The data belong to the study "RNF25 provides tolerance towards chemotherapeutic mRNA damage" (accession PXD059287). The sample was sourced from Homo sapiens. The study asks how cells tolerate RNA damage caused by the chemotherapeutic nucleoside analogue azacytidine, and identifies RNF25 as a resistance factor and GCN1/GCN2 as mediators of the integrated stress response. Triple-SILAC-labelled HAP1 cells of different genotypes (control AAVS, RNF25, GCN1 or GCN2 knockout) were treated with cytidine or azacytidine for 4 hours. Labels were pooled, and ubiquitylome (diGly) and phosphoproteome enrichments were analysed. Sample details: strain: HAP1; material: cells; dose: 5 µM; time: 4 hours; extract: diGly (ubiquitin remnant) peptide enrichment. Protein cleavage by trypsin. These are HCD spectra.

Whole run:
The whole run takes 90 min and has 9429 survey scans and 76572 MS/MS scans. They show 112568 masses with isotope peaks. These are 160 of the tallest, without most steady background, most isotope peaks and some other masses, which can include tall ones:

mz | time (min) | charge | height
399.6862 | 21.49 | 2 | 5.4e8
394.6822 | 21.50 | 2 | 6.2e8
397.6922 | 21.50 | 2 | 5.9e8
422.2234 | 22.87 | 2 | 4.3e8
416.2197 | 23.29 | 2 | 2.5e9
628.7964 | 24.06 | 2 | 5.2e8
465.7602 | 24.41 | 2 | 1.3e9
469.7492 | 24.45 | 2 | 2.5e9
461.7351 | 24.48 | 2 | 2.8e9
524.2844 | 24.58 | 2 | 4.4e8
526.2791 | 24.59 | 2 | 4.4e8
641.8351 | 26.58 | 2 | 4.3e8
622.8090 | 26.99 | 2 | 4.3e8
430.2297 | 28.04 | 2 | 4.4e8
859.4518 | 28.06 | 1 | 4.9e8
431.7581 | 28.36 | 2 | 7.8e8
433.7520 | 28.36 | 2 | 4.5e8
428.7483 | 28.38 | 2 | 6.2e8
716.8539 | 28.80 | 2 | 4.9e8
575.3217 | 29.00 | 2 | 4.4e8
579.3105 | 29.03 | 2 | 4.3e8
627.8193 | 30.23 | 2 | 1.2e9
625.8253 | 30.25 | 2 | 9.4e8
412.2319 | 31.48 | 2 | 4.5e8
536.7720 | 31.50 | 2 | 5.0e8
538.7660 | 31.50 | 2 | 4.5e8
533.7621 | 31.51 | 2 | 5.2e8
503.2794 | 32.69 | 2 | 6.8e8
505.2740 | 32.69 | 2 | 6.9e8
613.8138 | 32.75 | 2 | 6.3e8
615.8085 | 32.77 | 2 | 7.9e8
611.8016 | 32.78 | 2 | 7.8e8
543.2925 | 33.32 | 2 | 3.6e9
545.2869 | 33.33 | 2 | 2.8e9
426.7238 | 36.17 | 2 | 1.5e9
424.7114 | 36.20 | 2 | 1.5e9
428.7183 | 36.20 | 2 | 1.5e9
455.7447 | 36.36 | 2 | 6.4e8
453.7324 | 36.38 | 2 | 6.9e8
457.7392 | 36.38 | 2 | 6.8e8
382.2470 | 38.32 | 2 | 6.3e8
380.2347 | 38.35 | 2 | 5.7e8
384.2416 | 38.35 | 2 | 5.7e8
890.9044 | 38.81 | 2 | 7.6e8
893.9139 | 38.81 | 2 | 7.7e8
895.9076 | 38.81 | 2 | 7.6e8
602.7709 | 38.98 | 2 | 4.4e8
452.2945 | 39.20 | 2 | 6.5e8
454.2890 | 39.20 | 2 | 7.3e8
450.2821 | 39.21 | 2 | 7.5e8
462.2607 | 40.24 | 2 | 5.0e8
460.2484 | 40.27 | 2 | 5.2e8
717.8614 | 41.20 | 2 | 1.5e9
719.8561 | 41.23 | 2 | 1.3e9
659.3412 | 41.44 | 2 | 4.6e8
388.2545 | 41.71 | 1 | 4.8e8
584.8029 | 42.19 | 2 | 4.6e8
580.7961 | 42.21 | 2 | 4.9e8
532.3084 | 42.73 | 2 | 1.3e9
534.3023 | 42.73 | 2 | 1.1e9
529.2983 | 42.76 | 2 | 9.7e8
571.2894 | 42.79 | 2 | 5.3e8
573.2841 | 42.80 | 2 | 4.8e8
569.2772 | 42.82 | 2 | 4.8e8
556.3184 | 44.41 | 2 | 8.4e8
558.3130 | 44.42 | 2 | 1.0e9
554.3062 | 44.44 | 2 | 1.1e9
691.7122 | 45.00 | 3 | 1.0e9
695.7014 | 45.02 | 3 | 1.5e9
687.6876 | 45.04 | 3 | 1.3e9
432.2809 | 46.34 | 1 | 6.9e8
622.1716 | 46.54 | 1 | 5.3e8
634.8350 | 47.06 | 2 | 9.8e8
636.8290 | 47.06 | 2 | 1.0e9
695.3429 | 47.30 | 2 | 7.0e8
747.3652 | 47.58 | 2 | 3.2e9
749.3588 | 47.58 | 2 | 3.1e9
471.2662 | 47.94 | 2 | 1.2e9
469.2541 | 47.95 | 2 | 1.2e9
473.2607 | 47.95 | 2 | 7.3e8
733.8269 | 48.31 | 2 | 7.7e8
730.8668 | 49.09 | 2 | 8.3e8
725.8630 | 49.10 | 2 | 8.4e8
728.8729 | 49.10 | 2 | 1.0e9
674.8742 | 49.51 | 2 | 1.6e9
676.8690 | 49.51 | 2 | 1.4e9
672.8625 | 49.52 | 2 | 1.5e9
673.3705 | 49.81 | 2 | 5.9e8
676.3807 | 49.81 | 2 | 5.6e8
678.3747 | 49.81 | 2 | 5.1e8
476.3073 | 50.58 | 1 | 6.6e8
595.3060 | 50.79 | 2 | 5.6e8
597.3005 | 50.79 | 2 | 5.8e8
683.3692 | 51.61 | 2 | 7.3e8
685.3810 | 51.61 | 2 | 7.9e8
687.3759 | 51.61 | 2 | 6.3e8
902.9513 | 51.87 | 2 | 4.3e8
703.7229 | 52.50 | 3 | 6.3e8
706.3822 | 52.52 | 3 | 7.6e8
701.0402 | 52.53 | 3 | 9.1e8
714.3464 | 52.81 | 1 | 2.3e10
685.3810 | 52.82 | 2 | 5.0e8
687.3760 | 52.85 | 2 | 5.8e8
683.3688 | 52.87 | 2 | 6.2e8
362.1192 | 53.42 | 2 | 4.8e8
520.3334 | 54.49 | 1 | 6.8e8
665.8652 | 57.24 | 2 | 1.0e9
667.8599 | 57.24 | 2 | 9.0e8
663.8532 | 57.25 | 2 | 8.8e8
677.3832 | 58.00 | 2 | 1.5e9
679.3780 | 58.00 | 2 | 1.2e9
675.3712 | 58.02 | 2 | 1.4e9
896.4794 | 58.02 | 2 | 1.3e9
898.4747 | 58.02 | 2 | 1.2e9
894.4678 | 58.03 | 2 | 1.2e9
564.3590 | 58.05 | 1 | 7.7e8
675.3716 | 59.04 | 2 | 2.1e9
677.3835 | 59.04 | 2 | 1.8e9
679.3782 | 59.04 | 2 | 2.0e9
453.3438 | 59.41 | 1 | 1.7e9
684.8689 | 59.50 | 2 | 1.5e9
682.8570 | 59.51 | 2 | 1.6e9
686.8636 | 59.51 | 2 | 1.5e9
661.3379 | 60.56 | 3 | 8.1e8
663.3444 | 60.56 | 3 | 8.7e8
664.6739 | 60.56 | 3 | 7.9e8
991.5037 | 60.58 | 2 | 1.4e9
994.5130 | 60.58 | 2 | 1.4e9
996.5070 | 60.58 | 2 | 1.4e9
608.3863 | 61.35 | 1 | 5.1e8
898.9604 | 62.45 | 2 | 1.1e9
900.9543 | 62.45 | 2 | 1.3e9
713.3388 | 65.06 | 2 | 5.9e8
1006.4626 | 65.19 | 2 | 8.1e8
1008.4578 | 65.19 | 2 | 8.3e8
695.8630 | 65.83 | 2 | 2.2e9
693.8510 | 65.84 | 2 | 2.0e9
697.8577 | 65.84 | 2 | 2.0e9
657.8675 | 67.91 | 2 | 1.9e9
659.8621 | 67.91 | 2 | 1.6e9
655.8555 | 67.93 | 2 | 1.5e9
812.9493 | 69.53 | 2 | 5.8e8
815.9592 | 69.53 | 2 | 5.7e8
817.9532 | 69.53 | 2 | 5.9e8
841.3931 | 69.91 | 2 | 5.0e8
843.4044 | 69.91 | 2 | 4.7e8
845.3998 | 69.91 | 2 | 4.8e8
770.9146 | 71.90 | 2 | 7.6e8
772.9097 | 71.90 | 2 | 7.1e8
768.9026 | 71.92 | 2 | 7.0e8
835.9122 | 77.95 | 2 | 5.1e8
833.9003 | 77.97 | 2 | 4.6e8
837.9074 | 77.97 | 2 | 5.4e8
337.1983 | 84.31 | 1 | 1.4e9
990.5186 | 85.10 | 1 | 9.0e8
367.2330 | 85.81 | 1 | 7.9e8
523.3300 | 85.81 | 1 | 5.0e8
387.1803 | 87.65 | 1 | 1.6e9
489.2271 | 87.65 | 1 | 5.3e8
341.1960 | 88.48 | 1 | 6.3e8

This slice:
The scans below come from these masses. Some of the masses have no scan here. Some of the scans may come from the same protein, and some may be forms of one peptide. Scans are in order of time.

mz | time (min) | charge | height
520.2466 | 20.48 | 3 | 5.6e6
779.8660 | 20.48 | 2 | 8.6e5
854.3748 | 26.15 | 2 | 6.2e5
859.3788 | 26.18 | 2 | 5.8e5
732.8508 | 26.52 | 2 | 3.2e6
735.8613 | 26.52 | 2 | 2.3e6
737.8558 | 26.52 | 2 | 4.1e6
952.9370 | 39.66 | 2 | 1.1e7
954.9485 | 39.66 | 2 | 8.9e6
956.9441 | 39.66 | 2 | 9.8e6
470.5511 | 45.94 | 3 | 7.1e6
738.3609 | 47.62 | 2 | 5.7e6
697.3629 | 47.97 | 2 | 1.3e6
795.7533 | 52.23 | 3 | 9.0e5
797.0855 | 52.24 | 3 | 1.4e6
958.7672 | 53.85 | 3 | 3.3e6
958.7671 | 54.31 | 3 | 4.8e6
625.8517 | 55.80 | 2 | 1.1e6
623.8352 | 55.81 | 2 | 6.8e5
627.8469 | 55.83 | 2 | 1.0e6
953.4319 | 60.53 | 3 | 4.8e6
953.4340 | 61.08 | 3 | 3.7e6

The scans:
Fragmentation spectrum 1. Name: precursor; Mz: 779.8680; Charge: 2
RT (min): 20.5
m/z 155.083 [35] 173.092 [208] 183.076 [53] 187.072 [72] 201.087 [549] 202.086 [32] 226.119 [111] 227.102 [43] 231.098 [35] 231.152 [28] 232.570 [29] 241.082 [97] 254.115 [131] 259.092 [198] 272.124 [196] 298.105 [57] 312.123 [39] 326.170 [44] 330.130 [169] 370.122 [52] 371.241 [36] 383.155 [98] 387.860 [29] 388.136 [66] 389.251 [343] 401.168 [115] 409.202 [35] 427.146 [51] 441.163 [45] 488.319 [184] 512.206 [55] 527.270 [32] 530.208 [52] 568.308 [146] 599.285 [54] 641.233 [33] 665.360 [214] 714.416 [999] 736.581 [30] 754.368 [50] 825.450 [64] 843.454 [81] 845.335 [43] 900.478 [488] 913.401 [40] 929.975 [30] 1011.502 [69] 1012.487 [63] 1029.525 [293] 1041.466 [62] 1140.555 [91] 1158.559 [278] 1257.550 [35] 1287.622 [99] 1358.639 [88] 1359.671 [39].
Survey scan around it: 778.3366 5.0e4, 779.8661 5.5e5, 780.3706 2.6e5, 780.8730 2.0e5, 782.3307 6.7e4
Explained peaks: 389.25 (y2 +K[+114.0429]K), 488.32 (y3 +V), 714.42 (y5 +PE), 843.45 (y6 +E), 900.48 (y7 +G), 1029.53 (y8 +E), 1158.56 (y9 +E), 1287.62 (y10 +E), 1358.64 (y11 +A), 201.09 (b2 +EA), 272.12 (b3 +A), 401.17 (b4 +E), 530.21 (b5 +E), 371.24 (y2-H2O), 825.45 (y6-H2O), 1011.50 (y8-H2O), 1012.49 (y8-NH3), 1140.56 (y9-H2O), 183.08 (b2-H2O), 254.12 (b3-H2O), 383.16 (b4-H2O), 512.21 (b5-H2O), 641.23 (b6-H2O), 173.09 (a2), 187.07 (internal EG), 227.10 (internal EP), 231.10 (internal EE-CO), 241.08 (internal EE-H2O), 259.09 (internal EE), 326.17 (internal PEV), 330.13 (internal AEE), 388.14 (internal EEE), 568.31 (internal PEVK[+114.0429])
Peptide call: EAAEEEGEPEVK[+114.0429]K
Estimated confidence: 90%
Close rivals: EAAEEEGEPEVKK[+114.0429] (prob. 10%)
Too few site-determining ions to place the modification firmly.

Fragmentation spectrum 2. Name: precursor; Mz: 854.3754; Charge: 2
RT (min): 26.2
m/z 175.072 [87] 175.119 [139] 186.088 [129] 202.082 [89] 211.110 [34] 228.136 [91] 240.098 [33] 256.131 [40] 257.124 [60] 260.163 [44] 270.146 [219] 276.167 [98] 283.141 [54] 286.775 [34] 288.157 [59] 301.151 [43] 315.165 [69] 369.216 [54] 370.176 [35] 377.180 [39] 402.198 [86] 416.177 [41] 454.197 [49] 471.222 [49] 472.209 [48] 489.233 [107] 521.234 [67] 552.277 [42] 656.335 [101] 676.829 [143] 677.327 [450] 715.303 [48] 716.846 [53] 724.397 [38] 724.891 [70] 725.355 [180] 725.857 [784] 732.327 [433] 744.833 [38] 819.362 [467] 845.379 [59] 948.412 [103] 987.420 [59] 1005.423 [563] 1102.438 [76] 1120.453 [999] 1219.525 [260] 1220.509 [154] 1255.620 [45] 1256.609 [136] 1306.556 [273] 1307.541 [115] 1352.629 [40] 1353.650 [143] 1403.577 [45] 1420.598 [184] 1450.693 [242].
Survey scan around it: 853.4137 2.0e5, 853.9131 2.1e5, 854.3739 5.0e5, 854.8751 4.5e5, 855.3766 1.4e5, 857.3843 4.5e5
Explained peaks: 175.12 (y1 +R), 377.18 (y3 +SD), 521.23 (y5 +GS), 732.33 (y7 +PN), 819.36 (y8 +S), 948.41 (y9 +E), 1005.42 (y10 +G), 1120.45 (y11 +D), 1219.53 (y12 +V), 1306.56 (y13 +S), 1420.60 (y14 +N), 175.07 (b2 +SS), 288.16 (b3 +I), 402.20 (b4 +N), 489.23 (b5 +S), 715.30 (y7-NH3), 987.42 (y10-H2O), 1102.44 (y11-H2O), 1403.58 (y14-NH3), 270.15 (b3-H2O), 471.22 (b5-H2O), 472.21 (b5-NH3), 260.16 (a3), 845.38 (prec-H2O^2+), 202.08 (internal NS), 228.14 (internal IN), 283.14 (internal NSV-H2O), 301.15 (internal NSV), 315.17 (internal SIN), 416.18 (internal NSVD)
Peptide call: SSINSVDGESPNGSSDR
Estimated confidence: 99%
Close rivals: none found

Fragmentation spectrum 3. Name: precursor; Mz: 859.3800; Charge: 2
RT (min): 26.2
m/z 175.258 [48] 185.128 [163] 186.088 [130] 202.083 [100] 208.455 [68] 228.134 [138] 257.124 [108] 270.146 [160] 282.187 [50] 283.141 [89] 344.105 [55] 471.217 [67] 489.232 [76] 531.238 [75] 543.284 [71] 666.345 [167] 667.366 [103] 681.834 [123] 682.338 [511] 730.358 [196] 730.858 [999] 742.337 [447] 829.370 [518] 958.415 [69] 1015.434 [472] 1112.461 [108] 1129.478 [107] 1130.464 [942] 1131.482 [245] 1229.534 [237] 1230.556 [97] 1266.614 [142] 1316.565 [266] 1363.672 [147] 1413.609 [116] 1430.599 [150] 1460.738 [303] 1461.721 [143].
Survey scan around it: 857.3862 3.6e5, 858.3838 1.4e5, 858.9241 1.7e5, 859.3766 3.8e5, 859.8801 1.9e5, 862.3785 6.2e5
Against scan 2, the neutral mass is about 10.01 Da heavier. The peaks in common include scan 2's b5. Shifted by that mass: scan 2's y1 to 185.13, y5 to 531.24, y7 to 742.34, y8 to 829.37, y9 to 958.42.
Explained peaks: 185.13 (y1 +R[+10.0083]), 531.24 (y5), 742.34 (y7 +PN), 829.37 (y8 +S), 958.42 (y9 +E), 1015.43 (y10 +G), 1130.46 (y11 +D), 1229.53 (y12 +V), 1316.57 (y13 +S), 1430.60 (y14 +N), 489.23 (b5), 1112.46 (y11-H2O), 270.15 (b3-H2O), 471.22 (b5-H2O), 202.08 (internal NS), 228.13 (internal IN)
Peptide call: SSINSVDGESPNGSSDR[+10.0083]
Estimated confidence: 99%
Close rivals: none found

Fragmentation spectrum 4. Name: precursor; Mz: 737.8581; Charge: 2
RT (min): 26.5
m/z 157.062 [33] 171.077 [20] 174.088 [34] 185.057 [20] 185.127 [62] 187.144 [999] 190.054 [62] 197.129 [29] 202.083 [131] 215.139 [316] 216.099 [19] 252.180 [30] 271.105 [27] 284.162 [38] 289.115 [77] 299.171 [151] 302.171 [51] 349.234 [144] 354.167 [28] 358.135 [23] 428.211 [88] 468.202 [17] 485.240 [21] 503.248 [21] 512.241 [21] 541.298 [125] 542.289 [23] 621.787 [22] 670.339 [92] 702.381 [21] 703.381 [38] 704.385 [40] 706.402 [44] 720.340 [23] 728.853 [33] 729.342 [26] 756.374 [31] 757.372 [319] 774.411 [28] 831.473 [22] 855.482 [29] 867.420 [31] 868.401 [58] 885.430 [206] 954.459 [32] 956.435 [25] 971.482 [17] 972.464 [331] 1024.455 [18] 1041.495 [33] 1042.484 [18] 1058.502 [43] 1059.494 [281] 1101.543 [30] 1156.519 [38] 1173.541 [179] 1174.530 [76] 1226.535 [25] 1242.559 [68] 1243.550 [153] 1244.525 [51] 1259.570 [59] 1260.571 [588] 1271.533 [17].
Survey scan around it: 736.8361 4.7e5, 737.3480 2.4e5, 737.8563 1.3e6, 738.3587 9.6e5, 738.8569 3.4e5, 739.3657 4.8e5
Explained peaks: 185.13 (y1 +R[+10.0083]), 299.17 (y2 +N), 428.21 (y3 +E), 541.30 (y4 +L), 670.34 (y5 +E), 757.37 (y6 +S), 885.43 (y7 +Q), 972.46 (y8 +S), 1059.49 (y9 +S), 1173.54 (y10 +N), 1260.57 (y11 +S), 215.14 (b2 +TL), 302.17 (b3 +S), 503.25 (b5 +NS), 867.42 (y7-H2O), 868.40 (y7-NH3), 954.46 (y8-H2O), 1156.52 (y10-NH3), 1242.56 (y11-H2O), 1243.55 (y11-NH3), 621.79 (y11-H2O^2+), 197.13 (b2-H2O), 284.16 (b3-H2O), 485.24 (b5-H2O), 187.14 (a2), 728.85 (prec-H2O^2+), 729.34 (prec-NH3^2+), 174.09 (internal SN-CO), 202.08 (internal SN), 216.10 (internal SQ), 271.11 (internal SNS-H2O), 289.12 (internal SNS)
Peptide call: TLSNSSQSELENR[+10.0083]
Estimated confidence: 99%
Close rivals: none found

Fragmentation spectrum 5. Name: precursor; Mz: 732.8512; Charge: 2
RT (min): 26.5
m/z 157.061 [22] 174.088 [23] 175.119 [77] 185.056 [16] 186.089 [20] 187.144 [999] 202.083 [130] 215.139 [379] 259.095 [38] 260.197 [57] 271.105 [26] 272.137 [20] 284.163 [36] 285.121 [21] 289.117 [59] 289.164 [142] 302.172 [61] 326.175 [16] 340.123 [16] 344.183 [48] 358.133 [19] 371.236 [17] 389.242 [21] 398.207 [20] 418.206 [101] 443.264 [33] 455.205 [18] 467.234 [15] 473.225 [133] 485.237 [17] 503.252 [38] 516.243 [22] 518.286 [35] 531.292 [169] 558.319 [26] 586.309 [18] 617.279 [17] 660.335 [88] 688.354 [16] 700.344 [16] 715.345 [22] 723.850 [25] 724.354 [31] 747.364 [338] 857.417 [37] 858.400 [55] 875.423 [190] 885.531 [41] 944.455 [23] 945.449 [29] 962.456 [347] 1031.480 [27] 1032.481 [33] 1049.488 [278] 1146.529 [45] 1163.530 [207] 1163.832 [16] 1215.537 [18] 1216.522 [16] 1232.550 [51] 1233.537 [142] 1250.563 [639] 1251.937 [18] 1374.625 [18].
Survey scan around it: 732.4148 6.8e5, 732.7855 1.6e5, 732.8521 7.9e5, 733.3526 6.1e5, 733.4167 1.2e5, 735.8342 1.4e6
Relative to scan 4, the neutral mass is about 10.01 Da lighter. The peaks in common include scan 4's b2, b3 and b5. Shifted by that mass: scan 4's y1 to 175.12, y2 to 289.16, y3 to 418.21, y4 to 531.29, y5 to 660.34.
Explained peaks: 175.12 (y1 +R), 289.16 (y2 +N), 418.21 (y3 +E), 531.29 (y4 +L), 660.34 (y5 +E), 747.36 (y6 +S), 875.42 (y7 +Q), 962.46 (y8 +S), 1049.49 (y9 +S), 1163.53 (y10 +N), 1250.56 (y11 +S), 215.14 (b2 +TL), 302.17 (b3 +S), 503.25 (b5 +NS), 272.14 (y2-NH3), 857.42 (y7-H2O), 858.40 (y7-NH3), 1031.48 (y9-H2O), 516.24 (y9-H2O^2+), 1232.55 (y11-H2O), 1233.54 (y11-NH3), 284.16 (b3-H2O), 398.21 (b4-H2O), 485.24 (b5-H2O), 187.14 (a2), 723.85 (prec-H2O^2+), 174.09 (internal SN-CO), 202.08 (internal SN), 271.11 (internal SNS-H2O), 289.12 (internal SNS), 724.35 (prec-H2O^2+ M+1), 1032.48 (y9-H2O M+1)
Peptide call: TLSNSSQSELENR
Estimated confidence: 99%
Close rivals: none found

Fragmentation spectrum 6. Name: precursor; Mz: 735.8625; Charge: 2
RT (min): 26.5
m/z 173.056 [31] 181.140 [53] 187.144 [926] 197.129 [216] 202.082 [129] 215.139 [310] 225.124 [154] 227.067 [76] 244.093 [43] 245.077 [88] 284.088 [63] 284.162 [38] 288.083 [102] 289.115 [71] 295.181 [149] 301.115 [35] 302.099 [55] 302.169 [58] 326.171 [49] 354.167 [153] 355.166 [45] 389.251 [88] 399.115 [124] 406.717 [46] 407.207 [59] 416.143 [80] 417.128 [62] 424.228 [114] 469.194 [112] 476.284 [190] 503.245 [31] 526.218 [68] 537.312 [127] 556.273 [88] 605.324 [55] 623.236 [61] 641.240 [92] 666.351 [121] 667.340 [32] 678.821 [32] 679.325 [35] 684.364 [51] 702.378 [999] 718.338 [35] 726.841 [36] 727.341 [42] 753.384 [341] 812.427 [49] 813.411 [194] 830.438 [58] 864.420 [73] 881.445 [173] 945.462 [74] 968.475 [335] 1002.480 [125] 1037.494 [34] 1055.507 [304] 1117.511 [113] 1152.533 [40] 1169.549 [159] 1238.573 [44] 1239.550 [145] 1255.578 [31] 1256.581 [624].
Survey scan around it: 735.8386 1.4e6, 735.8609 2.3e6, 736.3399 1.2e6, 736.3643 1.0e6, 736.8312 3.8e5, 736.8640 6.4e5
Against scan 5, the neutral mass is about 6.02 Da heavier. Shared peaks include that scan's b2, b3 and b5. Moved by the same mass: that scan's y1 to 181.14, y2 to 295.18, y3 to 424.23, y4 to 537.31, y5 to 666.35.
Explained peaks: 181.14 (y1 +R[+6.0201]), 295.18 (y2 +N), 424.23 (y3 +E), 537.31 (y4 +L), 666.35 (y5 +E), 753.38 (y6 +S), 881.45 (y7 +Q), 968.48 (y8 +S), 1055.51 (y9 +S), 1169.55 (y10 +N), 1256.58 (y11 +S), 215.14 (b2 +TL), 302.17 (b3 +S), 503.25 (b5 +NS), 718.34 (b7 +SQ), 864.42 (y7-NH3), 1037.49 (y9-H2O), 1152.53 (y10-NH3), 1238.57 (y11-H2O), 1239.55 (y11-NH3), 197.13 (b2-H2O), 284.16 (b3-H2O), 187.14 (a2), 727.34 (prec-NH3^2+), 202.08 (internal SN), 244.09 (internal EN), 289.12 (internal SNS)
Peptide call: TLSNSSQSELENR[+6.0201]
Estimated confidence: 99%
Close rivals: none found

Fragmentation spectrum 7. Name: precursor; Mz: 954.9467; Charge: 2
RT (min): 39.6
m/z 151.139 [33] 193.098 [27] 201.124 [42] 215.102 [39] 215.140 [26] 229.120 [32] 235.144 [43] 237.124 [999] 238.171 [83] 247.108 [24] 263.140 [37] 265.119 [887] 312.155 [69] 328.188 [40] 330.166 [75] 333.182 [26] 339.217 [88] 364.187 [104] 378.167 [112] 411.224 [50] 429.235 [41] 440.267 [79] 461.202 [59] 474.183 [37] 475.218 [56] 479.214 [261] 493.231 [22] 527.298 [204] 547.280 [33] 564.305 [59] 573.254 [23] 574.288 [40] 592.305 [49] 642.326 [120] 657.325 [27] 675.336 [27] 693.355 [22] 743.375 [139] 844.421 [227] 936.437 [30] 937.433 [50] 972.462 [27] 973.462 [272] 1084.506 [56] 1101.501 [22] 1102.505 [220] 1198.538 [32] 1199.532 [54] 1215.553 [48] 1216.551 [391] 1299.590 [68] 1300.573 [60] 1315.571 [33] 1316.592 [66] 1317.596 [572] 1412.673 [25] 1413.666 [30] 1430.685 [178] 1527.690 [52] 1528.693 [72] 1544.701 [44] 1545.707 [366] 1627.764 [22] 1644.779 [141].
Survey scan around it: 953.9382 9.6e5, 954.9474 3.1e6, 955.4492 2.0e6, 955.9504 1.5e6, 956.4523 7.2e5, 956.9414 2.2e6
Explained peaks: 151.14 (y1 +K[+4.0251]), 238.17 (y2 +S), 339.22 (y3 +T), 440.27 (y4 +T), 527.30 (y5 +S), 642.33 (y6 +D), 743.38 (y7 +T), 844.42 (y8 +T), 973.46 (y9 +E), 1102.51 (y10 +E), 1216.55 (y11 +N), 1317.60 (y12 +T), 1430.69 (y13 +L), 1545.71 (y14 +D), 1644.78 (y15 +V), 265.12 (b2 +TY), 364.19 (b3 +V), 479.21 (b4 +D), 592.31 (b5 +L), 936.44 (b8 +TNE), 1084.51 (y10-H2O), 1198.54 (y11-H2O), 1199.53 (y11-NH3), 1299.59 (y12-H2O), 1300.57 (y12-NH3), 1412.67 (y13-H2O), 1413.67 (y13-NH3), 1527.69 (y14-H2O), 1528.69 (y14-NH3), 1627.76 (y15-NH3), 247.11 (b2-H2O), 461.20 (b4-H2O), 574.29 (b5-H2O), 675.34 (b6-H2O), 237.12 (a2), 564.31 (a5), 201.12 (internal DL-CO), 215.10 (internal VD), 215.14 (internal LT), 229.12 (internal DL), 235.14 (internal YV-CO), 263.14 (internal YV), 312.16 (internal DLT-H2O), 328.19 (internal VDL), 330.17 (internal DLT), 378.17 (internal YVD), 429.24 (internal VDLT), 474.18 (internal TNEE)
Peptide call: TYVDLTNEETTDSTTSK[+4.0251]
Estimated confidence: 99%
Close rivals: none found

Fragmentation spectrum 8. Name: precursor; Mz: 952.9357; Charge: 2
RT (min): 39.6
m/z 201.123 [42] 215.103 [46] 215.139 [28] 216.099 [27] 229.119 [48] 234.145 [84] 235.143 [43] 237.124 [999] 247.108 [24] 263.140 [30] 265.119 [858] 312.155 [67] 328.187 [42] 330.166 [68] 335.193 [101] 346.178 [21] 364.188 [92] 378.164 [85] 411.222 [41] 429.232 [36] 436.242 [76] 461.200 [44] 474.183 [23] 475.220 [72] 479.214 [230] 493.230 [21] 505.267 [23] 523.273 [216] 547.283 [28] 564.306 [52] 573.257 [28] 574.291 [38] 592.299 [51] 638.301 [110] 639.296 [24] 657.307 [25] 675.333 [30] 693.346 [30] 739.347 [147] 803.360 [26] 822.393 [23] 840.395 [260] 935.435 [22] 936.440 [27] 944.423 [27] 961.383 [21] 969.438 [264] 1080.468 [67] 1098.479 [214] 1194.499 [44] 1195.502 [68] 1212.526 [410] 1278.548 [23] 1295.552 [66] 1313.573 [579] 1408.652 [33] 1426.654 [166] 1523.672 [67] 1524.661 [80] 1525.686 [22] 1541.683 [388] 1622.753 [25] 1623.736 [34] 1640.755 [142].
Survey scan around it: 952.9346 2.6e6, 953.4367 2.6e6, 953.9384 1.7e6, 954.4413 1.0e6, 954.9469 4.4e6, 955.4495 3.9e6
Relative to scan 7, this peptide measures about 4.02 Da lighter. Recurring here: that scan's b2, b3, b4, b5 and b8. Shifted by that mass: scan 7's y2 to 234.15, y3 to 335.19, y4 to 436.24, y5 to 523.27, y6 to 638.30.
Explained peaks: 234.15 (y2 +SK), 335.19 (y3 +T), 436.24 (y4 +T), 523.27 (y5 +S), 638.30 (y6 +D), 739.35 (y7 +T), 840.40 (y8 +T), 969.44 (y9 +E), 1098.48 (y10 +E), 1212.53 (y11 +N), 1313.57 (y12 +T), 1426.65 (y13 +L), 1541.68 (y14 +D), 1640.76 (y15 +V), 265.12 (b2 +TY), 364.19 (b3 +V), 479.21 (b4 +D), 592.30 (b5 +L), 693.35 (b6 +T), 936.44 (b8 +NE), 505.27 (y5-H2O), 822.39 (y8-H2O), 1080.47 (y10-H2O), 1195.50 (y11-NH3), 1295.55 (y12-H2O), 1408.65 (y13-H2O), 1523.67 (y14-H2O), 1524.66 (y14-NH3), 1622.75 (y15-H2O), 1623.74 (y15-NH3), 247.11 (b2-H2O), 346.18 (b3-H2O), 461.20 (b4-H2O), 574.29 (b5-H2O), 675.33 (b6-H2O), 237.12 (a2), 564.31 (a5), 944.42 (prec-NH3^2+), 201.12 (internal DL-CO), 215.10 (internal VD), 215.14 (internal LT), 216.10 (internal TN), 229.12 (internal DL), 235.14 (internal YV-CO), 263.14 (internal YV), 312.16 (internal DLT-H2O), 328.19 (internal VDL), 330.17 (internal DLT), 378.16 (internal YVD), 429.23 (internal VDLT), 474.18 (internal TNEE)
Peptide call: TYVDLTNEETTDSTTSK
Estimated confidence: 99%
Close rivals: none found

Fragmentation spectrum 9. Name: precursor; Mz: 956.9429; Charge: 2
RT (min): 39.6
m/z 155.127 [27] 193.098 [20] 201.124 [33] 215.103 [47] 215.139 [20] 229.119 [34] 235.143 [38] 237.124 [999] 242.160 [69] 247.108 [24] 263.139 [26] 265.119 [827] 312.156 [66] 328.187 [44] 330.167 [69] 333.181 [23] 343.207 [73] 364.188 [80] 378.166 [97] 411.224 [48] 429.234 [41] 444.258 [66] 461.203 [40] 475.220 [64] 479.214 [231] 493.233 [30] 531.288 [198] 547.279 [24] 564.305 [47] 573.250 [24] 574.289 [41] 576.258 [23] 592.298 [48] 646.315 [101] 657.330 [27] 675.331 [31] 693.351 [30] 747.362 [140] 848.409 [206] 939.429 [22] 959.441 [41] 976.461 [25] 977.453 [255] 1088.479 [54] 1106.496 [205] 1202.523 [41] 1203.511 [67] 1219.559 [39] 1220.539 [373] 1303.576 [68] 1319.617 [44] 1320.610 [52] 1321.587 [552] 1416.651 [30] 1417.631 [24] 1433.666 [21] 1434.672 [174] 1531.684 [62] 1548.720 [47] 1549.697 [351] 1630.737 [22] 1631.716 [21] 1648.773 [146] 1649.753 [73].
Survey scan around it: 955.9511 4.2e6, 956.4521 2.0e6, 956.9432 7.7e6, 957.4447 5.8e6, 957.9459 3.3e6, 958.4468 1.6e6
Compared with scan 8, this peptide measures about 8.01 Da heavier. The peaks in common include scan 8's b2, b3, b4, b5 and b6. Shifted by that mass: that scan's y2 to 242.16, y3 to 343.21, y4 to 444.26, y5 to 531.29, y6 to 646.32.
Explained peaks: 155.13 (y1 +K[+8.0142]), 242.16 (y2 +S), 343.21 (y3 +T), 444.26 (y4 +T), 531.29 (y5 +S), 646.32 (y6 +D), 747.36 (y7 +T), 848.41 (y8 +T), 977.45 (y9 +E), 1106.50 (y10 +E), 1220.54 (y11 +N), 1321.59 (y12 +T), 1434.67 (y13 +L), 1549.70 (y14 +D), 1648.77 (y15 +V), 265.12 (b2 +TY), 364.19 (b3 +V), 479.21 (b4 +D), 592.30 (b5 +L), 693.35 (b6 +T), 959.44 (y9-H2O), 1088.48 (y10-H2O), 1202.52 (y11-H2O), 1203.51 (y11-NH3), 1303.58 (y12-H2O), 1416.65 (y13-H2O), 1531.68 (y14-H2O), 247.11 (b2-H2O), 461.20 (b4-H2O), 574.29 (b5-H2O), 675.33 (b6-H2O), 237.12 (a2), 564.31 (a5), 201.12 (internal DL-CO), 215.10 (internal VD), 215.14 (internal LT), 229.12 (internal DL), 235.14 (internal YV-CO), 263.14 (internal YV), 312.16 (internal DLT-H2O), 328.19 (internal VDL), 330.17 (internal DLT), 378.17 (internal YVD), 429.23 (internal VDLT)
Peptide call: TYVDLTNEETTDSTTSK[+8.0142]
Estimated confidence: 99%
Close rivals: none found

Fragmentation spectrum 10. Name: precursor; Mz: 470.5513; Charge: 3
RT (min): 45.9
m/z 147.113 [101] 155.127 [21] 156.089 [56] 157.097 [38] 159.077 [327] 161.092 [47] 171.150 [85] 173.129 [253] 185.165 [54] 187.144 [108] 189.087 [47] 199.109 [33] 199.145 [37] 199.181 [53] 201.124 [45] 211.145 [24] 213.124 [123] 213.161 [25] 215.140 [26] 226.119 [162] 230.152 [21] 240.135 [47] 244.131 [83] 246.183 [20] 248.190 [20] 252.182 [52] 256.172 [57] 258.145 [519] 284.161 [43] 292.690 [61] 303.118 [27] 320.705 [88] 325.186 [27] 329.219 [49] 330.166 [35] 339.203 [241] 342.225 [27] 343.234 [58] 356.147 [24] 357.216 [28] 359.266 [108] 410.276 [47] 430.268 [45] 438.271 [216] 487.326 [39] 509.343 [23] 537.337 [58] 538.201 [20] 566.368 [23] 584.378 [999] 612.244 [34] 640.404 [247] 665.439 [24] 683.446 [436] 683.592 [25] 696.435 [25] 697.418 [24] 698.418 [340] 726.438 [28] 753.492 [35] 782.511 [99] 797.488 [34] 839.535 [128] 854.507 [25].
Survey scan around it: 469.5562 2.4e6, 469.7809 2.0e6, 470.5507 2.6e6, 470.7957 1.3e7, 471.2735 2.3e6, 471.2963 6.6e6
Explained peaks: no assignments
Peptide call: no peptide assigned

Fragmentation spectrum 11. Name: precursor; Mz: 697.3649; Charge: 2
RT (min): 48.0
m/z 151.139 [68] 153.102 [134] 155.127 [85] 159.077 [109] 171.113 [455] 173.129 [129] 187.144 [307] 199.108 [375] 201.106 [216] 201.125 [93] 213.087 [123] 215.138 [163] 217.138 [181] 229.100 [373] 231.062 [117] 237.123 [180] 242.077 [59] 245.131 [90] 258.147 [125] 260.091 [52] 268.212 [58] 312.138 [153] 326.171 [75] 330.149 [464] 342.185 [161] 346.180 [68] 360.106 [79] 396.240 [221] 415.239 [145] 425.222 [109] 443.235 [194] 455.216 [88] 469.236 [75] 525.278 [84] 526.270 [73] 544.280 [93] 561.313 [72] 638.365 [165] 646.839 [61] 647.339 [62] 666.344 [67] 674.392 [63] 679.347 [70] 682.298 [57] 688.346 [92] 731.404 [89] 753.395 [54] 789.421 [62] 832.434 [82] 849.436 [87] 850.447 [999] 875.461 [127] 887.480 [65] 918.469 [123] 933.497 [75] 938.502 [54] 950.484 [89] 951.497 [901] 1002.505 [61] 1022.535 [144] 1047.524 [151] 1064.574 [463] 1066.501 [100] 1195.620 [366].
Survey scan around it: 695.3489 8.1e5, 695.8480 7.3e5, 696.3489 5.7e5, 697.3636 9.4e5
Explained peaks: 151.14 (y1 +K[+4.0251]), 396.24 (y4 +SGT), 525.28 (y5 +E), 638.37 (y6 +L), 753.40 (y7 +D), 850.45 (y8 +P), 951.50 (y9 +T), 1064.57 (y10 +I), 1195.62 (y11 +M), 646.84 (y12^2+ +P), 199.11 (b2 +TP), 330.15 (b3 +M), 443.24 (b4 +I), 544.28 (b5 +T), 832.43 (y8-H2O), 312.14 (b3-H2O), 425.22 (b4-H2O), 526.27 (b5-H2O), 171.11 (a2), 415.24 (a4), 159.08 (internal GT), 187.14 (internal IT-CO), 201.11 (internal PM-CO), 213.09 (internal PD), 215.14 (internal IT), 217.14 (internal MI-CO), 229.10 (internal PM), 245.13 (internal MI), 326.17 (internal PDL), 342.19 (internal PMI), 346.18 (internal MIT), 455.22 (internal PDLE), 647.34 (y12^2+ M+1)
Peptide call: TPMITPDLESGTK[+4.0251]
Estimated confidence: 99%
Close rivals: none found

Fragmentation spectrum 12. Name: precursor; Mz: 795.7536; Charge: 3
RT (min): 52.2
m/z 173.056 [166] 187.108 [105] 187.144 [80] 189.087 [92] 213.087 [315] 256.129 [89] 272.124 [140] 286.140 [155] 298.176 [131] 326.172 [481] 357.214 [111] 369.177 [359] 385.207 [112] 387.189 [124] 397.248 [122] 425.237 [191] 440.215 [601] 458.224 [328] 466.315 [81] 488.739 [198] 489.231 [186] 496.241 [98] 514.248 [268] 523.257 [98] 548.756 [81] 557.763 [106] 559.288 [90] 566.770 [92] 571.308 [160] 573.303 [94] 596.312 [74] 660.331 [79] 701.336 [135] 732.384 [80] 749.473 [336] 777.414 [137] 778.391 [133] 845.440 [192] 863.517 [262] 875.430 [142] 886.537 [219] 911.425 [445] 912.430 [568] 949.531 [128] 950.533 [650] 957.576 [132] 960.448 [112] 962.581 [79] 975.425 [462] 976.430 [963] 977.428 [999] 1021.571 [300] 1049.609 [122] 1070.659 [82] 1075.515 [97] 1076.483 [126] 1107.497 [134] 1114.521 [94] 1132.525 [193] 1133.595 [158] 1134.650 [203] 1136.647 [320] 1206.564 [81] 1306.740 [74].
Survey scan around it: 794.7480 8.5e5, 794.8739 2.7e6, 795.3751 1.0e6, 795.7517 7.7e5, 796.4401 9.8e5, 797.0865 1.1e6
Explained peaks: 466.32 (y4), 749.47 (y7 +PSV), 863.52 (y8 +N), 962.58 (y9 +V), 1049.61 (y10 +S), 1136.65 (y11 +S), 298.18 (b3 +TPV), 573.30 (b5 +FQ), 660.33 (b6 +S), 875.43 (b8 +SQ), 1133.60 (y22-H2O^2+), 1132.53 (b11-H2O)
Peptide call: TPVFQSSQTSSVSSVNPSVTTIK[+4.0251]
Estimated confidence: 90%
Close rivals: none found

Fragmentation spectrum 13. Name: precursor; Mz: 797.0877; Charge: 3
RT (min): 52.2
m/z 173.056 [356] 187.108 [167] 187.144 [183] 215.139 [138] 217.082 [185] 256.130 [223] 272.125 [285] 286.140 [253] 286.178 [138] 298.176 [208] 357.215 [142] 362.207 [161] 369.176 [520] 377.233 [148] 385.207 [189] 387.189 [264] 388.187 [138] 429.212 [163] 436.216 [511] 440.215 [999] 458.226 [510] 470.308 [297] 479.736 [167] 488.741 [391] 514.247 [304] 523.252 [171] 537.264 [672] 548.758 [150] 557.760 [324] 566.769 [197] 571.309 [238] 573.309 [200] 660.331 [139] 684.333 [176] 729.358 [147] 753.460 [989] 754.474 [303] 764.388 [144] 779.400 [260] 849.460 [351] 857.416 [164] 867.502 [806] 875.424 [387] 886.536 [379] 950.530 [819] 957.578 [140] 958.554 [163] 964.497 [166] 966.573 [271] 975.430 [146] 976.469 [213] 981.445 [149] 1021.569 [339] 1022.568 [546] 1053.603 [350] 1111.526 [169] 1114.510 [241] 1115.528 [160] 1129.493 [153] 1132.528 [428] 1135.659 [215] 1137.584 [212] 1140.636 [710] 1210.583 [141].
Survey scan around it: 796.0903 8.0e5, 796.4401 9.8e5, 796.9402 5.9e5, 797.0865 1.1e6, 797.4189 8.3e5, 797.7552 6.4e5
Against scan 12, the neutral mass is about 4.00 Da heavier. The peaks in common include that scan's b3, b5, b6 and b8. Moved by the same mass: scan 12's y4 to 470.31, y7 to 753.46, y8 to 867.50, y9 to 966.57, y10 to 1053.60.
Explained peaks: 470.31 (y4), 753.46 (y7 +PSV), 377.23 (y7^2+), 867.50 (y8 +N), 966.57 (y9 +V), 1053.60 (y10 +S), 1140.64 (y11 +S), 298.18 (b3 +TPV), 573.31 (b5 +FQ), 660.33 (b6 +S), 875.42 (b8 +SQ), 976.47 (b9 +T), 964.50 (y19-NH3^2+), 729.36 (b7-H2O), 857.42 (b8-H2O), 1132.53 (b11-H2O), 385.21 (internal PSVT)
Peptide call: TPVFQSSQTSSVSSVNPSVTTIK[+8.0142]
Estimated confidence: 98%
Close rivals: none found

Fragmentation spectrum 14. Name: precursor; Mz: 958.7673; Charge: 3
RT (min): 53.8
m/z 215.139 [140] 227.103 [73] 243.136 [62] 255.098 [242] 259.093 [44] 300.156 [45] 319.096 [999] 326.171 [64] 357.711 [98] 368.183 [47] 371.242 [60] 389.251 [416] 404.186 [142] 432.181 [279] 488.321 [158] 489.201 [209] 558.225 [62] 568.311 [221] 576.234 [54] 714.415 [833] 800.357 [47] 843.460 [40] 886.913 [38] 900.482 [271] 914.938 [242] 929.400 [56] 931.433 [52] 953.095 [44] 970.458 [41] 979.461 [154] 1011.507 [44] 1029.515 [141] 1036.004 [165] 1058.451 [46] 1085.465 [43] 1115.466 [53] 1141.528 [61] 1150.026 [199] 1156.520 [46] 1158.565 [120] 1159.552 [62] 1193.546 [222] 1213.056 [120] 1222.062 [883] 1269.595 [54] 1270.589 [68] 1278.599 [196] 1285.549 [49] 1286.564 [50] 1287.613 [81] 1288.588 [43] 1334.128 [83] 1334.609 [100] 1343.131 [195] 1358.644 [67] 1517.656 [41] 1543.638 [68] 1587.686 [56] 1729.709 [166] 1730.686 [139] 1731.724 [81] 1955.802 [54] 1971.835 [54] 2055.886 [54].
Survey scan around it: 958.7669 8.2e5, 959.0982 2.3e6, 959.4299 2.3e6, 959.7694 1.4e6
Relative to scan 1, this peptide measures about 1315.56 Da heavier. The peaks in common include that scan's y3, y5, y6, y7, y8, y9, y10 and y11. Shifted by that mass: scan 1's b3 to 1587.69 (b14 here).
Explained peaks: 389.25 (y2 +K[+114.0429]K), 488.32 (y3 +V), 714.42 (y5 +PE), 357.71 (y5^2+), 843.46 (y6 +E), 900.48 (y7 +G), 1029.52 (y8 +E), 1158.57 (y9 +E), 1287.61 (y10 +E), 1358.64 (y11 +A), 914.94 (y16^2+), 979.46 (y17^2+ +E), 1036.00 (y18^2+ +L), 1150.03 (y19^2+ +C[+125.0477]), 1193.55 (y20^2+ +S), 1222.06 (y21^2+ +G), 1278.60 (y22^2+ +L), 1343.13 (y23^2+ +E), 319.10 (b2 +[+42.0106]-M[+15.9949]E), 432.18 (b3 +L), 489.20 (b4 +G), 576.23 (b5 +S), 1587.69 (b14), 371.24 (y2-H2O), 1011.51 (y8-H2O), 1141.53 (y9-NH3), 1269.60 (y10-H2O), 1270.59 (y10-NH3), 970.46 (y17-H2O^2+), 1213.06 (y21-H2O^2+), 1334.13 (y23-H2O^2+), 1334.61 (y23-NH3^2+), 255.10 (b2-CH4SO), 368.18 (b3-CH4SO), 558.23 (b5-H2O), 404.19 (a3), 953.10 (prec-NH3^3+), 215.14 (internal EL-CO), 227.10 (internal EP), 243.14 (internal EL), 259.09 (internal EE), 300.16 (internal ELG), 326.17 (internal PEV), 568.31 (internal PEVK[+114.0429])
Peptide call: [+42.0106]-M[+15.9949]ELGSC[+125.0477]LEGGREAAEEEGEPEVK[+114.0429]K
Estimated confidence: 85%
Close rivals: none found

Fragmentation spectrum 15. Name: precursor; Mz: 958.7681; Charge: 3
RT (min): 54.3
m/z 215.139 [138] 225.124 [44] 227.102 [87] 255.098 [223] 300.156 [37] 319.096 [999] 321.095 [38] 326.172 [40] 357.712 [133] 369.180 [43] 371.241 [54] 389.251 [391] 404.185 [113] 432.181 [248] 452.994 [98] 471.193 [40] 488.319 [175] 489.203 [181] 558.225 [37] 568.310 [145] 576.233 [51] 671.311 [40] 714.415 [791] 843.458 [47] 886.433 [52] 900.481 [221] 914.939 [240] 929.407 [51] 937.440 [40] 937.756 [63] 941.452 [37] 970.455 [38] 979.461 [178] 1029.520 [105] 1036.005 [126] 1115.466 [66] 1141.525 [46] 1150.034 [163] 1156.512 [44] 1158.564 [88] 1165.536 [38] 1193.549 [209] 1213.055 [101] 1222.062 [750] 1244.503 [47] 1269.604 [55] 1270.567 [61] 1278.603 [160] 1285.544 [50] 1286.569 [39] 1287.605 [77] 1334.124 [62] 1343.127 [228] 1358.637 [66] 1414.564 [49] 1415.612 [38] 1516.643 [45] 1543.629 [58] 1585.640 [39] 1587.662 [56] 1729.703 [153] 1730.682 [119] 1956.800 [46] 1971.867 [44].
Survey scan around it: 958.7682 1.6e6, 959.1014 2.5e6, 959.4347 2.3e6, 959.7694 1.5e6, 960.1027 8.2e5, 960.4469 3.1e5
The same precursor as scan 14 and at about the same time. The peaks in common include that scan's y16^2+, y17^2+, y18^2+, y19^2+, y20^2+, y21^2+, y22^2+ and y23^2+.
Explained peaks: 389.25 (y2 +K[+114.0429]K), 488.32 (y3 +V), 714.42 (y5 +PE), 357.71 (y5^2+), 843.46 (y6 +E), 900.48 (y7 +G), 1029.52 (y8 +E), 1158.56 (y9 +E), 1287.61 (y10 +E), 1358.64 (y11 +A), 886.43 (y15^2+), 914.94 (y16^2+ +G), 979.46 (y17^2+ +E), 1036.01 (y18^2+ +L), 1150.03 (y19^2+ +C[+125.0477]), 1193.55 (y20^2+ +S), 1222.06 (y21^2+ +G), 1278.60 (y22^2+ +L), 1343.13 (y23^2+ +E), 319.10 (b2 +[+42.0106]-M[+15.9949]E), 432.18 (b3 +L), 489.20 (b4 +G), 576.23 (b5 +S), 1516.64 (b13), 1587.66 (b14 +A), 371.24 (y2-H2O), 1269.60 (y10-H2O), 1270.57 (y10-NH3), 671.31 (y11-NH3^2+), 970.46 (y17-H2O^2+), 1213.06 (y21-H2O^2+), 1334.12 (y23-H2O^2+), 255.10 (b2-CH4SO), 471.19 (b4-H2O), 558.23 (b5-H2O), 1956.80 (b17-H2O), 404.19 (a3), 227.10 (internal EP), 300.16 (internal ELG), 326.17 (internal PEV), 568.31 (internal PEVK[+114.0429])
Peptide call: [+42.0106]-M[+15.9949]ELGSC[+125.0477]LEGGREAAEEEGEPEVK[+114.0429]K
Estimated confidence: 90%
Close rivals: none found

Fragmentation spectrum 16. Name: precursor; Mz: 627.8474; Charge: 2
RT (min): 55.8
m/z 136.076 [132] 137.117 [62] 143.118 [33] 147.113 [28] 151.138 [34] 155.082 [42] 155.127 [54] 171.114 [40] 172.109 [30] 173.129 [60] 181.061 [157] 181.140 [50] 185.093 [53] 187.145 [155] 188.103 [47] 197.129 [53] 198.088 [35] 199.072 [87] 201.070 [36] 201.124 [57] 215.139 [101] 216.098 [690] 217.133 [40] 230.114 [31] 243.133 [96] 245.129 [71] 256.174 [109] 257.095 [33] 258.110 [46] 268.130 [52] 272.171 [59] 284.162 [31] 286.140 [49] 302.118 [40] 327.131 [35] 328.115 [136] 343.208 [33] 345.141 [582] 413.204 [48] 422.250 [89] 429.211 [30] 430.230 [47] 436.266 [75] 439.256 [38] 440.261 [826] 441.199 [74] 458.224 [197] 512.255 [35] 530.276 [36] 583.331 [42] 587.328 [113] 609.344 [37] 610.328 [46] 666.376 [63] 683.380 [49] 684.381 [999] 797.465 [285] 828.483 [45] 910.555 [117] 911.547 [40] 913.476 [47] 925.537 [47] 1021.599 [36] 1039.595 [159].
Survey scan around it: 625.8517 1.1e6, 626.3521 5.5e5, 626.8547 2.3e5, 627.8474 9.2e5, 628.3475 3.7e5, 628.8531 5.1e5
Explained peaks: 155.13 (y1 +K[+8.0142]), 256.17 (y2 +T), 343.21 (y3 +S), 440.26 (y4 +P), 587.33 (y5 +F), 684.38 (y6 +P), 797.47 (y7 +I), 910.56 (y8 +I), 1039.60 (y9 +E), 216.10 (b2 +SQ), 345.14 (b3 +E), 458.22 (b4 +I), 137.12 (y1-H2O), 422.25 (y4-H2O), 666.38 (y6-H2O), 198.09 (b2-H2O), 199.07 (b2-NH3), 327.13 (b3-H2O), 328.12 (b3-NH3), 441.20 (b4-NH3), 188.10 (a2), 430.23 (a4), 185.09 (internal PS), 215.14 (internal EI-CO), 217.13 (internal PF-CO), 230.11 (internal QE-CO), 243.13 (internal EI), 245.13 (internal PF), 258.11 (internal QE), 268.13 (internal PST-H2O), 286.14 (internal PST), 429.21 (internal PFPS)
Peptide call: SQEIIPFPSTK[+8.0142]
Estimated confidence: 99%
Close rivals: none found

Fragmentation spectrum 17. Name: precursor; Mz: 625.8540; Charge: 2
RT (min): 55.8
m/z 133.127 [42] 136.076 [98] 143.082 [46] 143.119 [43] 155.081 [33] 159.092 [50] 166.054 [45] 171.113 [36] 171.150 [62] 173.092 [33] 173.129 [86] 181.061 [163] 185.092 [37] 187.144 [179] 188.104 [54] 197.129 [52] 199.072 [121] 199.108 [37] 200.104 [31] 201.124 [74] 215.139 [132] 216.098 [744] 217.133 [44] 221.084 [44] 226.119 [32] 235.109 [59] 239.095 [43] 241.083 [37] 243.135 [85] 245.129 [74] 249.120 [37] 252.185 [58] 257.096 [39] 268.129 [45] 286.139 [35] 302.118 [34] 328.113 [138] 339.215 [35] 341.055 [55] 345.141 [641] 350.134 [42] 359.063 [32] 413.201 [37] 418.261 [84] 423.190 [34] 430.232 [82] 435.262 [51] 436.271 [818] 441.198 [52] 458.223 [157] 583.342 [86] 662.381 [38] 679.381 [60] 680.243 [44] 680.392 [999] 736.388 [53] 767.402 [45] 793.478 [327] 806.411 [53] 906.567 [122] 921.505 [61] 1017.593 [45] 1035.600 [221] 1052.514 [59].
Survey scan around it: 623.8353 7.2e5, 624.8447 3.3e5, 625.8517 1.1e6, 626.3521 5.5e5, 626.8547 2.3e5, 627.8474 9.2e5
Against scan 16, this peptide measures about 3.99 Da lighter. Recurring here: scan 16's b2, b3 and b4. Shifted by that mass: scan 16's y2 to 252.19, y3 to 339.22, y4 to 436.27, y5 to 583.34, y6 to 680.39.
Explained peaks: 252.19 (y2 +TK[+4.0251]), 339.22 (y3 +S), 436.27 (y4 +P), 583.34 (y5 +F), 680.39 (y6 +P), 793.48 (y7 +I), 906.57 (y8 +I), 1035.60 (y9 +E), 216.10 (b2 +SQ), 345.14 (b3 +E), 458.22 (b4 +I), 133.13 (y1-H2O), 418.26 (y4-H2O), 662.38 (y6-H2O), 1017.59 (y9-H2O), 199.07 (b2-NH3), 328.11 (b3-NH3), 441.20 (b4-NH3), 188.10 (a2), 430.23 (a4), 185.09 (internal PS), 215.14 (internal EI-CO), 217.13 (internal PF-CO), 243.14 (internal EI), 245.13 (internal PF), 268.13 (internal PST-H2O), 286.14 (internal PST)
Peptide call: SQEIIPFPSTK[+4.0251]
Estimated confidence: 99%
Close rivals: none found

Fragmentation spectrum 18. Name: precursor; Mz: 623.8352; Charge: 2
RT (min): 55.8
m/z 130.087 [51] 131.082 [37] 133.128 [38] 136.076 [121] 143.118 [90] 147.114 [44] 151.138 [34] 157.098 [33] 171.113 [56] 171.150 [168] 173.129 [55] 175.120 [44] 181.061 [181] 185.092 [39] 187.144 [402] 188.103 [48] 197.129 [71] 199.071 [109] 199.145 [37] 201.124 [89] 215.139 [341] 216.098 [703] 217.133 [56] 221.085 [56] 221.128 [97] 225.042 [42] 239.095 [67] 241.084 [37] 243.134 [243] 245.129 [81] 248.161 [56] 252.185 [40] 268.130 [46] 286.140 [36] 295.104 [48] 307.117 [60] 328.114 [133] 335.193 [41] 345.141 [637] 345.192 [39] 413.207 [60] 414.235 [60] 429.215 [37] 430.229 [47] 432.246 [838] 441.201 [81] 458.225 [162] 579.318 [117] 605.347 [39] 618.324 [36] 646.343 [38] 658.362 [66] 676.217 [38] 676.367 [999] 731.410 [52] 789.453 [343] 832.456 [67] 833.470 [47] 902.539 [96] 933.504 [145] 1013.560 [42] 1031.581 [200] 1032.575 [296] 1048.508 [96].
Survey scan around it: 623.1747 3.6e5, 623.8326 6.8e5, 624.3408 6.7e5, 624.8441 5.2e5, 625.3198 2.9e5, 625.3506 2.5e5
Relative to scan 17, the neutral mass is about 4.04 Da lighter. The peaks in common include that scan's b2, b3 and b4. Shifted by that mass: scan 17's y5 to 579.32, y6 to 676.37, y7 to 789.45, y8 to 902.54, y9 to 1031.58.
Explained peaks: 147.11 (y1 +K), 248.16 (y2 +T), 335.19 (y3 +S), 432.25 (y4 +P), 579.32 (y5 +F), 676.37 (y6 +P), 789.45 (y7 +I), 902.54 (y8 +I), 1031.58 (y9 +E), 216.10 (b2 +SQ), 345.14 (b3 +E), 458.23 (b4 +I), 130.09 (y1-NH3), 414.24 (y4-H2O), 658.36 (y6-H2O), 1013.56 (y9-H2O), 199.07 (b2-NH3), 328.11 (b3-NH3), 441.20 (b4-NH3), 188.10 (a2), 430.23 (a4), 157.10 (internal PS-CO), 185.09 (internal PS), 215.14 (internal EI-CO), 217.13 (internal PF-CO), 243.13 (internal EI), 245.13 (internal PF), 268.13 (internal PST-H2O), 286.14 (internal PST), 429.22 (internal PFPS)
Peptide call: SQEIIPFPSTK
Estimated confidence: 99%
Close rivals: none found

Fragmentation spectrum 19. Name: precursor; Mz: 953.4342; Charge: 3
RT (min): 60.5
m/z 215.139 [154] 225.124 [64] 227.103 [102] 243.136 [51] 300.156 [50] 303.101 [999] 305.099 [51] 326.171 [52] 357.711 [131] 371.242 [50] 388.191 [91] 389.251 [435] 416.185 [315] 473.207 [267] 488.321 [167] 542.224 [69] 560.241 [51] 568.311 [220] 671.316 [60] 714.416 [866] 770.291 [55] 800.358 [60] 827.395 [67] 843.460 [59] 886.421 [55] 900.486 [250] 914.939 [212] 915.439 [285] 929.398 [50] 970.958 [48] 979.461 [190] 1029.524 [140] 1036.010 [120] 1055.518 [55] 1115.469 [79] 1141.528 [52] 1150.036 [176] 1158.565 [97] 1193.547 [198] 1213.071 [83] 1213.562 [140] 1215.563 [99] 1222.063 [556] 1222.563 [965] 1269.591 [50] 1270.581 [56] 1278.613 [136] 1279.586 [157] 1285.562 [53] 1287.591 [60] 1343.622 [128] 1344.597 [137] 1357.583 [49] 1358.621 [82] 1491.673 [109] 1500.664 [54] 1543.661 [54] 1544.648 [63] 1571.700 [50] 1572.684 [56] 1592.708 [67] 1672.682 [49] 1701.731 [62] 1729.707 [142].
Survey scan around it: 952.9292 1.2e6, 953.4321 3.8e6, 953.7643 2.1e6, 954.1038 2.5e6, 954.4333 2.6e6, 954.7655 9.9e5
Relative to scan 14, the neutral mass is about 16.00 Da lighter. Shared peaks include that scan's y10, y16^2+, y17^2+, y18^2+, y19^2+, y20^2+, y21^2+ and y22^2+. Shifted by that mass: that scan's b2 to 303.10, b3 to 416.19, b4 to 473.21, b5 to 560.24, b14 to 1571.70.
Explained peaks: 389.25 (y2 +K[+114.0429]K), 488.32 (y3 +V), 714.42 (y5 +PE), 357.71 (y5^2+), 843.46 (y6 +E), 900.49 (y7 +G), 1029.52 (y8 +E), 1158.57 (y9 +E), 1287.59 (y10 +E), 886.42 (y15^2+), 914.94 (y16^2+ +G), 979.46 (y17^2+ +E), 1036.01 (y18^2+ +L), 1150.04 (y19^2+ +C[+125.0477]), 1193.55 (y20^2+ +S), 1222.06 (y21^2+ +G), 1278.61 (y22^2+ +L), 303.10 (b2 +[+42.0106]-ME), 416.19 (b3 +L), 473.21 (b4 +G), 560.24 (b5 +S), 1500.66 (b13), 1571.70 (b14 +A), 371.24 (y2-H2O), 1141.53 (y9-NH3), 1269.59 (y10-H2O), 1270.58 (y10-NH3), 671.32 (y11-NH3^2+), 970.96 (y17-NH3^2+), 1213.56 (y21-NH3^2+), 542.22 (b5-H2O), 770.29 (b6-H2O), 388.19 (a3), 215.14 (internal EL-CO), 225.12 (internal EL-H2O), 227.10 (internal EP), 243.14 (internal EL), 300.16 (internal ELG), 326.17 (internal PEV), 568.31 (internal PEVK[+114.0429]), 915.44 (y16^2+ M+1), 1222.56 (y21^2+ M+1)
Peptide call: [+42.0106]-MELGSC[+125.0477]LEGGREAAEEEGEPEVK[+114.0429]K
Estimated confidence: 90%
Close rivals: none found

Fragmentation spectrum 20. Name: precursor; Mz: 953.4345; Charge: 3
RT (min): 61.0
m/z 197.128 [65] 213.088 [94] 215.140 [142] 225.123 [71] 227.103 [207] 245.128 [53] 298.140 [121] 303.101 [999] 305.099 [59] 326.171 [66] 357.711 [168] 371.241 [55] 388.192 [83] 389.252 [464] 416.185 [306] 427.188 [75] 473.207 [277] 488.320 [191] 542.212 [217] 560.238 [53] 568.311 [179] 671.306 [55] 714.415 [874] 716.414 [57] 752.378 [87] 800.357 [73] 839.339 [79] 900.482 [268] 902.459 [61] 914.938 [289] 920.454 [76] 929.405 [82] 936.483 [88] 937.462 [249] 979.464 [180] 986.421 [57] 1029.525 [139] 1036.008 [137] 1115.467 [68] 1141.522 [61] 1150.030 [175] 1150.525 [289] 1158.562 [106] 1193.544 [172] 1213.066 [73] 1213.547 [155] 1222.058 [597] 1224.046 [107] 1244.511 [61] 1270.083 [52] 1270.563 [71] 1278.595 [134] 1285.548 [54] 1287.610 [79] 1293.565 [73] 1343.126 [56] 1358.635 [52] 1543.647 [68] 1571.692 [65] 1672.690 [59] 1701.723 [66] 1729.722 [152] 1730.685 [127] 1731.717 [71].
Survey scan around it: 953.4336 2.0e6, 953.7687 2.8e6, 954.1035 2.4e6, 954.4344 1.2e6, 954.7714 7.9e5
Same precursor as scan 19. Recurring here: that scan's y10, y16^2+, y17^2+, y18^2+, y19^2+, y20^2+, y21^2+ and y22^2+.
Explained peaks: 389.25 (y2 +K[+114.0429]K), 488.32 (y3 +V), 714.42 (y5 +PE), 357.71 (y5^2+), 900.48 (y7 +GE), 1029.53 (y8 +E), 1158.56 (y9 +E), 1287.61 (y10 +E), 1358.64 (y11 +A), 914.94 (y16^2+), 979.46 (y17^2+ +E), 1036.01 (y18^2+ +L), 1150.03 (y19^2+ +C[+125.0477]), 1193.54 (y20^2+ +S), 1222.06 (y21^2+ +G), 1278.60 (y22^2+ +L), 1343.13 (y23^2+ +E), 303.10 (b2 +[+42.0106]-ME), 416.19 (b3 +L), 473.21 (b4 +G), 560.24 (b5 +S), 1571.69 (b14), 371.24 (y2-H2O), 671.31 (y11-NH3^2+), 1213.55 (y21-NH3^2+), 1270.08 (y22-NH3^2+), 388.19 (a3), 227.10 (internal EP), 326.17 (internal PEV), 568.31 (internal PEVK[+114.0429]), 1150.53 (y19^2+ M+1)
Peptide call: [+42.0106]-MELGSC[+125.0477]LEGGREAAEEEGEPEVK[+114.0429]K
Estimated confidence: 80%
Close rivals: [+42.0106]-MELGSC[+125.0477]LEGGREAAEEEGEPEVKK[+114.0429] (prob. 10%)
Too few site-determining ions to place the modification firmly.

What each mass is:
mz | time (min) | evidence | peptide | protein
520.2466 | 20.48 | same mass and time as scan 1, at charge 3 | EAAEEEGEPEVK[+114.0429]K (site uncertain) | TDP2
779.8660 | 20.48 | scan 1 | EAAEEEGEPEVK[+114.0429]K (site uncertain) | TDP2
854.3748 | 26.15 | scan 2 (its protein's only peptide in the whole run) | SSINSVDGESPNGSSDR | TBC1D23 (rests on one peptide)
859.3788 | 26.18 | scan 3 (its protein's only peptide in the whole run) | SSINSVDGESPNGSSDR[+10.0083] | TBC1D23 (rests on one peptide)
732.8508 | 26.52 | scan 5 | TLSNSSQSELENR | GOLGA5
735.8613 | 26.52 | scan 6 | TLSNSSQSELENR[+6.0201] | GOLGA5
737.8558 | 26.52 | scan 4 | TLSNSSQSELENR[+10.0083] | GOLGA5
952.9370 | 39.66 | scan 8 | TYVDLTNEETTDSTTSK | TDP2
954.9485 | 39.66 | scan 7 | TYVDLTNEETTDSTTSK[+4.0251] | TDP2
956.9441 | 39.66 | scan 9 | TYVDLTNEETTDSTTSK[+8.0142] | TDP2
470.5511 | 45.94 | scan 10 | no label | -
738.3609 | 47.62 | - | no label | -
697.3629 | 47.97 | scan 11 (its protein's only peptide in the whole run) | TPMITPDLESGTK[+4.0251] | PLXNA1 (rests on one peptide)
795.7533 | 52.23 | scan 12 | TPVFQSSQTSSVSSVNPSVTTIK[+4.0251] | GOLGA5
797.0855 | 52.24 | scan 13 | TPVFQSSQTSSVSSVNPSVTTIK[+8.0142] | GOLGA5
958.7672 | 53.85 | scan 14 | [+42.0106]-M[+15.9949]ELGSC[+125.0477]LEGGREAAEEEGEPEVK[+114.0429]K | TDP2
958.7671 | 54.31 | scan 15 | [+42.0106]-M[+15.9949]ELGSC[+125.0477]LEGGREAAEEEGEPEVK[+114.0429]K | TDP2
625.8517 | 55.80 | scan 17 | SQEIIPFPSTK[+4.0251] | TDP2
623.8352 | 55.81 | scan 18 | SQEIIPFPSTK | TDP2
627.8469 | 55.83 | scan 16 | SQEIIPFPSTK[+8.0142] | TDP2
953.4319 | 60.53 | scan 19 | [+42.0106]-MELGSC[+125.0477]LEGGREAAEEEGEPEVK[+114.0429]K | TDP2
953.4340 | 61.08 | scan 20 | [+42.0106]-MELGSC[+125.0477]LEGGREAAEEEGEPEVK[+114.0429]K (site uncertain) | TDP2

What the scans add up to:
- Scans 1, 7, 8, 9, 14, 15, 16, 17, 18, 19 and 20: 4 peptides of Tyrosyl-DNA phosphodiesterase 2 (TDP2, O95551). These scans cover residues 1-24, 83-99 and 193-203 of its 362 residues.
- Scans 4, 5, 6, 12 and 13: 2 peptides of Golgin subfamily A member 5 (GOLGA5, Q8TBA6). These scans cover residues 147-169 and 578-590 of its 731 residues.